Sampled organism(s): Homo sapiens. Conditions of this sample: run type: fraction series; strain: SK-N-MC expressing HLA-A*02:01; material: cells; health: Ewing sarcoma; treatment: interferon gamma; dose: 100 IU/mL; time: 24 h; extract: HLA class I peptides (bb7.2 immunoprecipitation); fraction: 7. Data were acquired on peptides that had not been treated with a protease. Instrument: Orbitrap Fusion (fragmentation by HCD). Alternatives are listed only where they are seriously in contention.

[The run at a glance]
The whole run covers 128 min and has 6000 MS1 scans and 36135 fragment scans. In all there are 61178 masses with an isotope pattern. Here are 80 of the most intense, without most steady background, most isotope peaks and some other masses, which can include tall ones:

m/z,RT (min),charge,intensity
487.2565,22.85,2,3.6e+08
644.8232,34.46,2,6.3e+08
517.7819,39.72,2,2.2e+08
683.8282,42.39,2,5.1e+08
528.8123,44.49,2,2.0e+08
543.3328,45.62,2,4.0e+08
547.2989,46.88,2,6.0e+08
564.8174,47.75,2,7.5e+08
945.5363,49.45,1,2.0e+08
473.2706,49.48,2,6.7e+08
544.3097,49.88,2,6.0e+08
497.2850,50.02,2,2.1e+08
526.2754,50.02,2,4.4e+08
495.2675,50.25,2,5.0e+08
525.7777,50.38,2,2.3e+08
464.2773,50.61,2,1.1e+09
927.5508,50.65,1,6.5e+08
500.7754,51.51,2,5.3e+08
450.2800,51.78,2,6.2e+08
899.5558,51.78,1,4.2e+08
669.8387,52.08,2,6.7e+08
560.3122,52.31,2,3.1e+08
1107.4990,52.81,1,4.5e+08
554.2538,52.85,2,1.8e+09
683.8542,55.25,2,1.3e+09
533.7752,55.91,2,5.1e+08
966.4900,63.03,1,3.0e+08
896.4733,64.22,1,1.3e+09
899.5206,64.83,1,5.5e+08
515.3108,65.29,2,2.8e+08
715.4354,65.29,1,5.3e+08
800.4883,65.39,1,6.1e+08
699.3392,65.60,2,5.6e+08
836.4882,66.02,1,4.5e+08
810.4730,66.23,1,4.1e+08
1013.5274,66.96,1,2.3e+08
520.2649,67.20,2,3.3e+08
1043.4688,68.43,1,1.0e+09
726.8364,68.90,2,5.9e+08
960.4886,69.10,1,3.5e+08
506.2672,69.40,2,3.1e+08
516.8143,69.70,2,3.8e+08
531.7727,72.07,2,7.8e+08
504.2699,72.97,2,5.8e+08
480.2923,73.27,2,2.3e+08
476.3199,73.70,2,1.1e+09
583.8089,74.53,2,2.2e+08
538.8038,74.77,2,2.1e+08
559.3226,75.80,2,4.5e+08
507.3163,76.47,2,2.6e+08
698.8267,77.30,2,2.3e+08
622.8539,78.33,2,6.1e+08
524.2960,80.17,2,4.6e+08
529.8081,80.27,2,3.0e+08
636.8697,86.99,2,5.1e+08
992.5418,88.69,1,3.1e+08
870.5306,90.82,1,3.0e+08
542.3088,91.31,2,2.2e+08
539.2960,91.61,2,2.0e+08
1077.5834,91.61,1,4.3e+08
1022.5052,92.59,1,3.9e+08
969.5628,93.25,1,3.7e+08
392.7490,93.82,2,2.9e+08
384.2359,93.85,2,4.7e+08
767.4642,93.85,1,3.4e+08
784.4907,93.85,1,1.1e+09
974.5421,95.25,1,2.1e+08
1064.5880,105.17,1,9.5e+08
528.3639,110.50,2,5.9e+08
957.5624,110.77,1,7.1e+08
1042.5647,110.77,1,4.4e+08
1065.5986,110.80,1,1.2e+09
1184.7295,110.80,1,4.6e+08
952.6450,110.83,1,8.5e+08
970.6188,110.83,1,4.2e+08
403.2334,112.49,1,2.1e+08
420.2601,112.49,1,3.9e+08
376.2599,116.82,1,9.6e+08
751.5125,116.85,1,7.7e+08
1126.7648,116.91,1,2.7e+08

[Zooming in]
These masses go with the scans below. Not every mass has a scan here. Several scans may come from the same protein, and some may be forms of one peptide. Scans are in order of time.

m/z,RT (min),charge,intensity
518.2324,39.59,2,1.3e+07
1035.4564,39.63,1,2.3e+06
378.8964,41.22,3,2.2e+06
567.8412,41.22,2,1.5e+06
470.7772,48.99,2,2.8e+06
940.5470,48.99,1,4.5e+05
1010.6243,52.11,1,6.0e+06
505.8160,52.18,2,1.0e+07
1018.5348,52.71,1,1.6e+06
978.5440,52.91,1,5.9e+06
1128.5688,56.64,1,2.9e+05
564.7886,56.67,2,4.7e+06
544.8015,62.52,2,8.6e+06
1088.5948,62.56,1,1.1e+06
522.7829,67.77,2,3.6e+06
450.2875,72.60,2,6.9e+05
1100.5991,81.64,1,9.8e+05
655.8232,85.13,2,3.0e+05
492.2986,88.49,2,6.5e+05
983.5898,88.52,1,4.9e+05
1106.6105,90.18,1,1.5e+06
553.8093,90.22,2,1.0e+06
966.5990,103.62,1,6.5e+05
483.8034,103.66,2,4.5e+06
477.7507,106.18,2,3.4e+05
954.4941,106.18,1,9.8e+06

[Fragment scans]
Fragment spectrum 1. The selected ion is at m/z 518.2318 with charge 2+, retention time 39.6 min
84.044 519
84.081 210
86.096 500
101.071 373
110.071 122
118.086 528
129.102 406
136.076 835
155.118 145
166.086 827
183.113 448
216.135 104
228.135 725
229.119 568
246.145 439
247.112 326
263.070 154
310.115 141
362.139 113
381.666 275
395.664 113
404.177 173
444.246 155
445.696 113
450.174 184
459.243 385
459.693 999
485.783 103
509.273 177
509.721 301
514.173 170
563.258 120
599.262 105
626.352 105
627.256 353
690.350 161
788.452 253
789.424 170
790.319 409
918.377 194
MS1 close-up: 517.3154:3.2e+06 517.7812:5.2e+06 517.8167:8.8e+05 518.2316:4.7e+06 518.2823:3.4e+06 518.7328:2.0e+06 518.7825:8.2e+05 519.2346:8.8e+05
Candidate: GM(+15.99)GHDIYQV
Estimated confidence: 99%
Source protein: Breast cancer anti-estrogen resistance protein 1 (BCAR1, P56945)
Ion assignments: [(84.044, "immonium Q-NH3"), (86.096, "immonium L/I"), (101.071, "immonium Q"), (110.071, "immonium H"), (118.086, "y1"), (136.076, "immonium Y"), (228.135, "y2-H2O"), (229.119, "y2-NH3"), (246.145, "y2"), (310.115, "internal GHD"), (395.664, "b7++"), (450.174, "b5-CH4SO"), (459.693, "b8++"), (509.721, "precursor-NH3++"), (514.173, "b5"), (563.258, "b6-CH4SO"), (599.262, "a6"), (627.256, "b6"), (790.319, "b7"), (918.377, "b8")]
Probable co-eluting peptide: VM(+15.99)DSKIVQV (2+), giving b2 247.112, b3 362.139, b6 690.350, y7 788.452, b7 789.424

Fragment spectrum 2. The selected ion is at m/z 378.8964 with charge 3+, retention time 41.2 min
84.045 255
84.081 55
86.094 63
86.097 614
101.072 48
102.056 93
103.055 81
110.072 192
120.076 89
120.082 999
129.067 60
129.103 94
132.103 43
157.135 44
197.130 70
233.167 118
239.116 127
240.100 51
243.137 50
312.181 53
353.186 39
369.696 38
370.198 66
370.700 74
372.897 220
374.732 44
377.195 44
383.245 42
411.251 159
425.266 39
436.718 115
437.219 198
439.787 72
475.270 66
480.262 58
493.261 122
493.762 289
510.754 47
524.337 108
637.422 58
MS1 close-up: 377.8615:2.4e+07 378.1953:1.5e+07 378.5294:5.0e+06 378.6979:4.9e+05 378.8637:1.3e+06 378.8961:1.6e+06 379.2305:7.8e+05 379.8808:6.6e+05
Candidate: QQLQIIHRV
Estimated confidence: 99%
Source protein: U7 snRNA-associated Sm-like protein LSm10 (LSM10, Q969L4)
Ion assignments: [(84.045, "immonium Q-NH3"), (86.097, "immonium L/I"), (101.072, "a1"), (110.072, "immonium H"), (239.116, "b2-H2O"), (240.100, "b2-NH3"), (353.186, "b3-NH3"), (372.897, "precursor-H2O+++"), (374.732, "y6-NH3++"), (383.245, "y6++"), (411.251, "y3"), (439.787, "y7++"), (480.262, "b4-H2O"), (524.337, "y4"), (637.422, "y5")]

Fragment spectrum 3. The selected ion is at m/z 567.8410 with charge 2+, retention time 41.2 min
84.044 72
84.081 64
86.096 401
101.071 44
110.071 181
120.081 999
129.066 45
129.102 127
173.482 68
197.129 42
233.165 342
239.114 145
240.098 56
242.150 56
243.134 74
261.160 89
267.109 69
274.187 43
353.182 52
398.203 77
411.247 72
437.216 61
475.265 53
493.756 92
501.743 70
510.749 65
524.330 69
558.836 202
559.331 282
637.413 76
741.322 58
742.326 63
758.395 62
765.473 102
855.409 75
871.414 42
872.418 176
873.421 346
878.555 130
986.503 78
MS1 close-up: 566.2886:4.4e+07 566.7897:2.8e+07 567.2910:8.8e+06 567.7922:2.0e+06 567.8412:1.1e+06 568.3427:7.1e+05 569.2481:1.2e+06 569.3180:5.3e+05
The same neutral mass as scan 2, at another charge and at about the same time. Shared peaks include that scan's y3, y4 and y5.
Candidate: QQLQIIHRV
Estimated confidence: 99%
Source protein: U7 snRNA-associated Sm-like protein LSm10 (LSM10, Q969L4)
Ion assignments: [(84.044, "immonium Q-NH3"), (86.096, "immonium L/I"), (101.071, "a1"), (110.071, "immonium H"), (239.114, "b2-H2O"), (240.098, "b2-NH3"), (274.187, "y2"), (353.182, "b3-NH3"), (411.247, "y3"), (524.330, "y4"), (558.836, "precursor-H2O++"), (559.331, "precursor-NH3++"), (637.413, "y5"), (765.473, "y6"), (878.555, "y7")]

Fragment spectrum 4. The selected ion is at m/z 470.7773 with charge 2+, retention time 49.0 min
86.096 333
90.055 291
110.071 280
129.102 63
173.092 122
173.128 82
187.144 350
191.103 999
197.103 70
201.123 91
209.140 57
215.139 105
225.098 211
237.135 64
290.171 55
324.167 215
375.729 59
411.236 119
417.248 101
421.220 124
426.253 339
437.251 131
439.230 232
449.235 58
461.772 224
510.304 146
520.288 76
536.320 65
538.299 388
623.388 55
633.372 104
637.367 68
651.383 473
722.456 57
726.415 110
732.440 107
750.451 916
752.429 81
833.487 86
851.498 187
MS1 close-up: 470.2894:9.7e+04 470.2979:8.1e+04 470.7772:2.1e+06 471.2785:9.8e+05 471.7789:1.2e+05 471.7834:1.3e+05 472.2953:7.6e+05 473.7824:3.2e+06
Candidate: TLSHVLVTA
Estimated confidence: 99%
Source protein: RRP12-like protein (RRP12, Q5JTH9)
Ion assignments: [(86.096, "immonium L/I"), (90.055, "y1"), (110.071, "immonium H"), (173.092, "y2-H2O"), (173.128, "internal LS-CO"), (187.144, "a2"), (191.103, "y2"), (197.103, "internal SH-CO"), (201.123, "internal LS"), (209.140, "internal HV-CO"), (215.139, "b2"), (225.098, "internal SH"), (237.135, "internal HV"), (290.171, "y3"), (324.167, "internal SHV"), (375.729, "b7++"), (411.236, "a4"), (417.248, "b8-H2O++"), (421.220, "b4-H2O"), (426.253, "b8++"), (437.251, "internal LSHV"), (439.230, "b4"), (461.772, "precursor-H2O++"), (510.304, "a5"), (520.288, "b5-H2O"), (538.299, "b5"), (623.388, "a6"), (633.372, "b6-H2O"), (651.383, "b6"), (722.456, "a7"), (726.415, "y7"), (732.440, "b7-H2O"), (750.451, "b7"), (833.487, "b8-H2O"), (851.498, "b8")]

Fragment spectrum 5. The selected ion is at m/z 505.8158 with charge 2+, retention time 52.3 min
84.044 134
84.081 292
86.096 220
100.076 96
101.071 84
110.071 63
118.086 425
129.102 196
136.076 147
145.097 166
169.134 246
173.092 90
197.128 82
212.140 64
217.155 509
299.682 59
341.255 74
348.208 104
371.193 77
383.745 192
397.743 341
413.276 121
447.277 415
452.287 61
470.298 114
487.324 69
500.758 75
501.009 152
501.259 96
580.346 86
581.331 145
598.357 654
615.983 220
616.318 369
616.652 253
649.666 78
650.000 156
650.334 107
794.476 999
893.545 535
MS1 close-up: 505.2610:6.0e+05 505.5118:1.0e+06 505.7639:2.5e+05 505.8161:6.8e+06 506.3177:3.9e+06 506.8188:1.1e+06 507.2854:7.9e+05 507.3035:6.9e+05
Candidate: KVLEQPVVV
Estimated confidence: 99%
Source protein: Large ribosomal subunit protein mL37 (MRPL37, Q9BZE1)
Ion assignments: [(84.044, "immonium E-H2O"), (84.081, "immonium K-NH3"), (86.096, "immonium L/I"), (100.076, "y1-H2O"), (101.071, "immonium Q"), (118.086, "y1"), (169.134, "internal PV-CO"), (197.128, "internal PV"), (217.155, "y2"), (299.682, "b5++"), (341.255, "b3"), (348.208, "b6++"), (371.193, "internal LEQ"), (397.743, "b7++"), (413.276, "y4"), (447.277, "b8++"), (452.287, "b4-H2O"), (470.298, "b4"), (580.346, "b5-H2O"), (581.331, "b5-NH3"), (598.357, "b5"), (794.476, "b7"), (893.545, "b8")]

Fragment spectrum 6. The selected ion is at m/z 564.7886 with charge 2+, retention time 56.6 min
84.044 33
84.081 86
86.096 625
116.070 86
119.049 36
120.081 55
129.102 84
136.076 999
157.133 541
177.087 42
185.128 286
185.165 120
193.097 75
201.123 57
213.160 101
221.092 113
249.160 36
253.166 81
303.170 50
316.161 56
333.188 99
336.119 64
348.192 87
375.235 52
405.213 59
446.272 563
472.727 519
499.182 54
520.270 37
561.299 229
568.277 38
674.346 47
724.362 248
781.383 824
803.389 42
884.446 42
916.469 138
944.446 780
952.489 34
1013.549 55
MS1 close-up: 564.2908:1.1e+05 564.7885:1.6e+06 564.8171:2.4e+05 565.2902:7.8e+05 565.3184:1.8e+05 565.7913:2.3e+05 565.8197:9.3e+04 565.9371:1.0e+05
Candidate: ALYGYDIRSA
Estimated confidence: 99%
Source protein: Protein CASC3 (CASC3, O15234)
Ion assignments: [(86.096, "immonium L/I"), (136.076, "immonium Y"), (157.133, "a2"), (177.087, "y2"), (185.128, "b2"), (193.097, "internal YG-CO"), (221.092, "internal YG"), (316.161, "y3-NH3"), (333.188, "y3"), (336.119, "internal GYD"), (348.192, "b3"), (405.213, "b4"), (446.272, "y4"), (472.727, "y8++"), (499.182, "internal YGYD"), (561.299, "y5"), (568.277, "b5"), (724.362, "y6"), (781.383, "y7"), (944.446, "y8"), (952.489, "b8")]

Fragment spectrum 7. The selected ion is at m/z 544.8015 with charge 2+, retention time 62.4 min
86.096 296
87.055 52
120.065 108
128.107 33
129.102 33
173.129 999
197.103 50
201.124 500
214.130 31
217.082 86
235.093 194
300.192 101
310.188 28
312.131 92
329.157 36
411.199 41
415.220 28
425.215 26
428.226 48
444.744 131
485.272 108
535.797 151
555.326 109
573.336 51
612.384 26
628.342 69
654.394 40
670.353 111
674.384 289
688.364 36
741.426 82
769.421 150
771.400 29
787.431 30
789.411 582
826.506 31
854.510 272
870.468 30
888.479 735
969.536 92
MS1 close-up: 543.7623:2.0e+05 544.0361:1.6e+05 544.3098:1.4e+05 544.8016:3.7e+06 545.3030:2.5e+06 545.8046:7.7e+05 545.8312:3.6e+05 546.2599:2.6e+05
Candidate: SLVDGRIIDT
Estimated confidence: 99%
Source protein: Peptidyl-prolyl cis-trans isomerase FKBP11 (FKBP11, Q9NYL4)
Ion assignments: [(86.096, "immonium L/I"), (120.065, "y1"), (173.129, "a2"), (201.124, "b2"), (214.130, "internal GR"), (217.082, "y2-H2O"), (235.093, "y2"), (300.192, "b3"), (329.157, "internal DGR"), (415.220, "b4"), (428.226, "internal VDGR"), (444.744, "y8++"), (485.272, "b9++"), (535.797, "precursor-H2O++"), (628.342, "b6"), (674.384, "y6"), (741.426, "b7"), (771.400, "y7-H2O"), (789.411, "y7"), (854.510, "b8"), (870.468, "y8-H2O"), (888.479, "y8"), (969.536, "b9")]

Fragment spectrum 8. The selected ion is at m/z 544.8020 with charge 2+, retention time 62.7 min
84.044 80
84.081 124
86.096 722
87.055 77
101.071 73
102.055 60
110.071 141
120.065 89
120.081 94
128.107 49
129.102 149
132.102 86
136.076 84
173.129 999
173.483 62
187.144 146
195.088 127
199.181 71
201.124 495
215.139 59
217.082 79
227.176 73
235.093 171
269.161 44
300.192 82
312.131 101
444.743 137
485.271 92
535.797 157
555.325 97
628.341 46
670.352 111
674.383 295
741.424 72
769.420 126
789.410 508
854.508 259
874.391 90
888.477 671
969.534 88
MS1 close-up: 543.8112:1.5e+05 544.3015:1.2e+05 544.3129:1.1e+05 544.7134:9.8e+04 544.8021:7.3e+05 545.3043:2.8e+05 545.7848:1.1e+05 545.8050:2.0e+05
The same precursor as scan 7 and at about the same time. The peaks in common include scan 7's b9, b9++, y1, y2, y6, y7, y8 and y8++.
Candidate: SLVDGRIIDT
Estimated confidence: 99%
Source protein: Peptidyl-prolyl cis-trans isomerase FKBP11 (FKBP11, Q9NYL4)
Ion assignments: [(86.096, "immonium L/I"), (102.055, "y1-H2O"), (120.065, "y1"), (173.129, "a2"), (199.181, "internal II-CO"), (201.124, "b2"), (217.082, "y2-H2O"), (227.176, "internal II"), (235.093, "y2"), (300.192, "b3"), (444.743, "y8++"), (485.271, "b9++"), (535.797, "precursor-H2O++"), (628.341, "b6"), (674.383, "y6"), (741.424, "b7"), (789.410, "y7"), (854.508, "b8"), (888.477, "y8"), (969.534, "b9")]

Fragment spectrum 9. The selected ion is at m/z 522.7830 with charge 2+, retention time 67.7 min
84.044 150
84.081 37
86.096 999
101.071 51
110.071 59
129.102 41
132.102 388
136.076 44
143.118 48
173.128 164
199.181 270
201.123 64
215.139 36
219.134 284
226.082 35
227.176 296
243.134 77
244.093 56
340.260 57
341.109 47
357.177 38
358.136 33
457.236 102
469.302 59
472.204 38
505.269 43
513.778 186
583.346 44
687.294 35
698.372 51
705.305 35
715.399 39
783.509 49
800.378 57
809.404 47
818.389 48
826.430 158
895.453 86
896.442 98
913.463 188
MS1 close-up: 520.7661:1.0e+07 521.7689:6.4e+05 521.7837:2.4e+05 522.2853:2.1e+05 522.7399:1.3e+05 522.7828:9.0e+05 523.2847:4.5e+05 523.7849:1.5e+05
Candidate: ILIENDQSI
Estimated confidence: 99%
Source protein: Nibrin (NBN, O60934)
Ion assignments: [(84.044, "immonium E-H2O"), (86.096, "immonium L/I"), (101.071, "immonium Q"), (132.102, "y1"), (199.181, "a2"), (201.123, "y2-H2O"), (215.139, "internal IE-CO"), (219.134, "y2"), (226.082, "internal EN-H2O"), (227.176, "b2"), (243.134, "internal IE"), (244.093, "internal EN"), (340.260, "b3"), (357.177, "internal IEN"), (358.136, "internal NDQ"), (469.302, "b4"), (472.204, "internal IEND"), (513.778, "precursor-H2O++"), (583.346, "b5"), (687.294, "y6-H2O"), (698.372, "b6"), (705.305, "y6"), (800.378, "y7-H2O"), (809.404, "b7-NH3"), (818.389, "y7"), (826.430, "b7"), (895.453, "b8-H2O"), (896.442, "b8-NH3"), (913.463, "b8")]

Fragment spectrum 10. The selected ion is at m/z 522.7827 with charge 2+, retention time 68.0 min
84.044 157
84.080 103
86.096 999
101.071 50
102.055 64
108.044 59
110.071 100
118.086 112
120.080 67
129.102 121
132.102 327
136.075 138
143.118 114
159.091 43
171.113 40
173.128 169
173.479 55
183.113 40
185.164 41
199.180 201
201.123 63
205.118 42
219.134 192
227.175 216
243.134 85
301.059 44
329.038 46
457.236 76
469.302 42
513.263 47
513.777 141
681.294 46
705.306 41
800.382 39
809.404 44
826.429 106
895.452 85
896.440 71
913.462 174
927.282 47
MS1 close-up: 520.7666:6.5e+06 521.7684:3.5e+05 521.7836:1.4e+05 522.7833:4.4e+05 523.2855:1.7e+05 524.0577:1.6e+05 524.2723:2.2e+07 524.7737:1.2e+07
The same precursor as scan 9 and at about the same time. The peaks in common include that scan's b2, b4, b7, b8, y1, y2 and y6.
Candidate: ILIENDQSI
Estimated confidence: 85%
Alternatives: LLLNENESL (confidence 15%)
Different peptides fit this precursor.
Source protein: Nibrin (NBN, O60934)
Ion assignments, assuming the first: [(84.044, "immonium E-H2O"), (86.096, "immonium L/I"), (101.071, "immonium Q"), (102.055, "immonium E"), (132.102, "y1"), (199.180, "a2"), (201.123, "y2-H2O"), (219.134, "y2"), (227.175, "b2"), (243.134, "internal IE"), (469.302, "b4"), (513.777, "precursor-H2O++"), (705.306, "y6"), (800.382, "y7-H2O"), (809.404, "b7-NH3"), (826.429, "b7"), (895.452, "b8-H2O"), (896.440, "b8-NH3"), (913.462, "b8")]

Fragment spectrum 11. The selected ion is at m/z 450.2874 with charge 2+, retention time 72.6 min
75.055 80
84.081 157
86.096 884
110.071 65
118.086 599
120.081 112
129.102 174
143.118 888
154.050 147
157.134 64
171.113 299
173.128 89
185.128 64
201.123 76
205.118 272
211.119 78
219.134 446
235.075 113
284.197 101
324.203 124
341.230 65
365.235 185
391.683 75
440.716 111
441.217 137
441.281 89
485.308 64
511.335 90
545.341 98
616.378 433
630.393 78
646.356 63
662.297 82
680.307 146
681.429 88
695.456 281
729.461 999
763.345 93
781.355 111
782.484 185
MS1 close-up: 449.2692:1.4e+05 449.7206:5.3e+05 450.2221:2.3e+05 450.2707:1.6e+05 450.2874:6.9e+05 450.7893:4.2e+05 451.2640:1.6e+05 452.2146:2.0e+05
Candidate: GILARIASV
Estimated confidence: 99%
Source protein: Protein broad-minded (TBC1D32, Q96NH3)
Ion assignments: [(86.096, "immonium L/I"), (118.086, "y1"), (143.118, "a2"), (157.134, "internal LA-CO"), (171.113, "b2"), (185.128, "internal LA"), (205.118, "y2"), (284.197, "b3"), (341.230, "internal LAR"), (365.235, "y7++"), (441.281, "precursor-H2O++"), (511.335, "b5"), (545.341, "y5"), (616.378, "y6"), (695.456, "b7"), (729.461, "y7"), (782.484, "b8")]

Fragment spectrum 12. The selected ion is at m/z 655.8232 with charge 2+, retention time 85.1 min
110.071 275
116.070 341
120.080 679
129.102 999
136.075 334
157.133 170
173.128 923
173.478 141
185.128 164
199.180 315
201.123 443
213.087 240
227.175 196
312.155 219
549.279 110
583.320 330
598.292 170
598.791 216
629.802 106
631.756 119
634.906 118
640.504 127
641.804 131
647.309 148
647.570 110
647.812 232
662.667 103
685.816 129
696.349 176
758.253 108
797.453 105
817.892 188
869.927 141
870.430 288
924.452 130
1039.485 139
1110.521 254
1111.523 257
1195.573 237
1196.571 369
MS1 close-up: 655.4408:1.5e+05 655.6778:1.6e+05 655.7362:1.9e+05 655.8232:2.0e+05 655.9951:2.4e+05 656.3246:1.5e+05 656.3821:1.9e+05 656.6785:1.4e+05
Candidate: SLADDLFRYNP
Estimated confidence: 99%
Source protein: Nibrin (NBN, O60934)
Ion assignments: [(116.070, "y1"), (120.080, "immonium F"), (136.075, "immonium Y"), (157.133, "internal LA-CO"), (173.128, "a2"), (185.128, "internal LA"), (201.123, "b2"), (213.087, "y2-NH3"), (549.279, "y4"), (598.292, "b10++"), (598.791, "b10++ 13C"), (647.309, "precursor-NH3++"), (647.812, "precursor-NH3++ 13C"), (696.349, "y5"), (924.452, "y7"), (1039.485, "y8"), (1110.521, "y9"), (1111.523, "y9 13C"), (1195.573, "b10")]

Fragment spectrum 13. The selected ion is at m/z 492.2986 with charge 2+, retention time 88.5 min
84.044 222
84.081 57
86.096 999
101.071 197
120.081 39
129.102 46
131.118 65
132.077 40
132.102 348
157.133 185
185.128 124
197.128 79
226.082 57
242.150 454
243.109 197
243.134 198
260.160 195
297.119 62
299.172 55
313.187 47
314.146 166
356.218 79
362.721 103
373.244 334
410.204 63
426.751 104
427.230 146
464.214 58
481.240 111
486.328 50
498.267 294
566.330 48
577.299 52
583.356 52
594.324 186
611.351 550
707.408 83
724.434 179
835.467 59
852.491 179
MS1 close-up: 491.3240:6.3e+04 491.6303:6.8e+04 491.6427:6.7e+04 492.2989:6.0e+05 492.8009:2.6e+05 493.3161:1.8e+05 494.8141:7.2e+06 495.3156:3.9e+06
Candidate: ALNQAILQL
Estimated confidence: 99%
Source protein: Nibrin (NBN, O60934)
Ion assignments: [(84.044, "immonium Q-NH3"), (86.096, "immonium L/I"), (101.071, "immonium Q"), (132.102, "y1"), (157.133, "a2"), (185.128, "b2"), (242.150, "y2-H2O"), (243.109, "internal NQ"), (243.134, "y2-NH3"), (260.160, "y2"), (299.172, "b3"), (313.187, "internal QAI"), (314.146, "internal NQA"), (356.218, "y3-NH3"), (373.244, "y3"), (410.204, "b4-NH3"), (427.230, "b4"), (481.240, "b5-NH3"), (486.328, "y4"), (498.267, "b5"), (583.356, "a6"), (594.324, "b6-NH3"), (611.351, "b6"), (707.408, "b7-NH3"), (724.434, "b7"), (835.467, "b8-NH3"), (852.491, "b8")]

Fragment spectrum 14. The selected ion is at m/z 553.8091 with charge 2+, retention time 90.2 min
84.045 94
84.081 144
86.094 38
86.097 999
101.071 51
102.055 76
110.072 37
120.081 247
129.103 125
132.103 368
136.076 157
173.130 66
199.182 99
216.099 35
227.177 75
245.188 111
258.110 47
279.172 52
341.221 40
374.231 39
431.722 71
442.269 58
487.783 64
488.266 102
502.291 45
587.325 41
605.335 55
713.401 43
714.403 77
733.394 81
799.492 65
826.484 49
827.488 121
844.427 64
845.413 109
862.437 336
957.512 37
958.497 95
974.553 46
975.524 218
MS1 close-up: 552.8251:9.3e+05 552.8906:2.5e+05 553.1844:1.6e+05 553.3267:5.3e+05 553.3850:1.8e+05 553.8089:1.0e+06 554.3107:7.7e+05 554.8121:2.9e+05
Candidate: LLNTYQELL
Estimated confidence: 99%
Source protein: Neurolysin, mitochondrial (NLN, Q9BYT8)
Ion assignments: [(84.045, "immonium E-H2O"), (86.097, "immonium L/I"), (101.071, "immonium Q"), (102.055, "immonium E"), (132.103, "y1"), (136.076, "immonium Y"), (199.182, "a2"), (216.099, "internal NT"), (227.177, "b2"), (245.188, "y2"), (258.110, "internal QE"), (341.221, "b3"), (374.231, "y3"), (442.269, "b4"), (502.291, "y4"), (587.325, "b5-H2O"), (605.335, "b5"), (733.394, "b6"), (844.427, "b7-H2O"), (845.413, "b7-NH3"), (862.437, "b7"), (957.512, "b8-H2O"), (958.497, "b8-NH3"), (975.524, "b8")]

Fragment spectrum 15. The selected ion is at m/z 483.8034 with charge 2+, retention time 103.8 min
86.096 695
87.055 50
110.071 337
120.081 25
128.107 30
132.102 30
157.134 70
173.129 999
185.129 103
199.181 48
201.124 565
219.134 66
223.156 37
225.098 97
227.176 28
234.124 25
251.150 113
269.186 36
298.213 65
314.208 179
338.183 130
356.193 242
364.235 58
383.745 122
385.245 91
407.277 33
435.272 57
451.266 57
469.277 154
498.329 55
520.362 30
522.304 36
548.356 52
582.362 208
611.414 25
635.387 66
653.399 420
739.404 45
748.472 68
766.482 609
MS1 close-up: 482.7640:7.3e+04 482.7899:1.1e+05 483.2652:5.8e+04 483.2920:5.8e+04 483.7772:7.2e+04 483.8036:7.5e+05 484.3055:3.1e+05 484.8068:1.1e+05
Candidate: SLLALLHSL
Estimated confidence: 99%
Source protein: DnaJ homolog subfamily C member 13 (DNAJC13, O75165)
Ion assignments: [(86.096, "immonium L/I"), (110.071, "immonium H"), (132.102, "y1"), (157.134, "internal LA-CO"), (173.129, "a2"), (185.129, "internal LA"), (199.181, "internal LL-CO"), (201.124, "b2"), (219.134, "y2"), (223.156, "internal LH-CO"), (225.098, "internal HS"), (227.176, "internal LL"), (251.150, "internal LH"), (298.213, "internal LLA"), (314.208, "b3"), (338.183, "y3-H2O"), (356.193, "y3"), (364.235, "internal LLH"), (383.745, "y7++"), (385.245, "b4"), (435.272, "internal ALLH"), (451.266, "y4-H2O"), (469.277, "y4"), (498.329, "b5"), (582.362, "y5"), (611.414, "b6"), (635.387, "y6-H2O"), (653.399, "y6"), (748.472, "b7"), (766.482, "y7")]

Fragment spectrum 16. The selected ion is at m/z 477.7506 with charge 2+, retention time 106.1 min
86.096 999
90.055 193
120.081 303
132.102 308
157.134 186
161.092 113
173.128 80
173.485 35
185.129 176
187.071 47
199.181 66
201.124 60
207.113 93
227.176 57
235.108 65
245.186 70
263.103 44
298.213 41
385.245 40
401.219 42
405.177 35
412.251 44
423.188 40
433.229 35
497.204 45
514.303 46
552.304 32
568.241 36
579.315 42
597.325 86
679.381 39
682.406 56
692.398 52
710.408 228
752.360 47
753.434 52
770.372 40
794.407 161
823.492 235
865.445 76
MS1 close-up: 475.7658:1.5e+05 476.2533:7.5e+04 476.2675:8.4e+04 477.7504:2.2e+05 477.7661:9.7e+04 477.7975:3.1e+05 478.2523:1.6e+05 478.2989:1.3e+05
Candidate: ALISFFDAA
Estimated confidence: 99%
Source protein: BBSome complex member BBS7 (BBS7, Q8IWZ6)
Ion assignments: [(86.096, "immonium L/I"), (90.055, "y1"), (120.081, "immonium F"), (157.134, "a2"), (161.092, "y2"), (173.128, "internal IS-CO"), (185.129, "b2"), (187.071, "internal DA"), (199.181, "internal LI-CO"), (201.124, "internal IS"), (207.113, "internal SF-CO"), (227.176, "internal LI"), (235.108, "internal SF"), (263.103, "internal FD"), (298.213, "b3"), (385.245, "b4"), (405.177, "y4-H2O"), (423.188, "y4"), (497.204, "internal SFFD"), (514.303, "b5-H2O"), (679.381, "b6"), (752.360, "y7-H2O"), (770.372, "y7"), (794.407, "b7"), (865.445, "b8")]

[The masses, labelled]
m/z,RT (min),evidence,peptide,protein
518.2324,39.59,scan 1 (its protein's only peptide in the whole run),GM(+15.99)GHDIYQV,BCAR1 (rests on one peptide)
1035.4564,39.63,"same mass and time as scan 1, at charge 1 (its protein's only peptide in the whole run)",GM(+15.99)GHDIYQV,BCAR1 (rests on one peptide)
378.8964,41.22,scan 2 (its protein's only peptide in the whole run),QQLQIIHRV,LSM10 (rests on one peptide)
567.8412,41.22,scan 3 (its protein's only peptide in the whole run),QQLQIIHRV,LSM10 (rests on one peptide)
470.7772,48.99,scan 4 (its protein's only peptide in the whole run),TLSHVLVTA,RRP12 (rests on one peptide)
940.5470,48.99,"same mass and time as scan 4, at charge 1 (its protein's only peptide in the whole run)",TLSHVLVTA,RRP12 (rests on one peptide)
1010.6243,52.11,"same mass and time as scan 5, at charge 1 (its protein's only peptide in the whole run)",KVLEQPVVV,MRPL37 (rests on one peptide)
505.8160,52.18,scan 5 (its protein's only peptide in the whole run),KVLEQPVVV,MRPL37 (rests on one peptide)
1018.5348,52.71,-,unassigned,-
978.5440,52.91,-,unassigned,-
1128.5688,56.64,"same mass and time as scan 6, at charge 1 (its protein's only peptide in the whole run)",ALYGYDIRSA,CASC3 (rests on one peptide)
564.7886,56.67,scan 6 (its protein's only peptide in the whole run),ALYGYDIRSA,CASC3 (rests on one peptide)
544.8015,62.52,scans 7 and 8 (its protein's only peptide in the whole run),SLVDGRIIDT,FKBP11 (rests on one peptide)
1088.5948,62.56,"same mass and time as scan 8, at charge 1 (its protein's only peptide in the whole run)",SLVDGRIIDT,FKBP11 (rests on one peptide)
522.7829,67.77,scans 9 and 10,ILIENDQSI,NBN
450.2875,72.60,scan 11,GILARIASV,TBC1D32
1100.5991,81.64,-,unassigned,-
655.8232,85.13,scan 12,SLADDLFRYNP,NBN
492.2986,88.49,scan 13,ALNQAILQL,NBN
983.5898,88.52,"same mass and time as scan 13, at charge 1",ALNQAILQL,NBN
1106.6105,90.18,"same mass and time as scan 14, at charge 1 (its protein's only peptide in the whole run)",LLNTYQELL,NLN (rests on one peptide)
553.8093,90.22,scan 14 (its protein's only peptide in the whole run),LLNTYQELL,NLN (rests on one peptide)
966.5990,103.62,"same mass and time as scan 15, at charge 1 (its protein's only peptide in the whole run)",SLLALLHSL,DNAJC13 (rests on one peptide)
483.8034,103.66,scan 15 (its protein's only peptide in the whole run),SLLALLHSL,DNAJC13 (rests on one peptide)
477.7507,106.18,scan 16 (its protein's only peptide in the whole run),ALISFFDAA,BBS7 (rests on one peptide)
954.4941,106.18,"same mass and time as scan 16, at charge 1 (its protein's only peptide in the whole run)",ALISFFDAA,BBS7 (rests on one peptide)

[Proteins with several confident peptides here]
- Scans 9, 10, 12 and 13: 3 peptides of Nibrin (NBN, O60934). These scans cover residues 33-41, 127-135 and 738-748 of its 754 residues.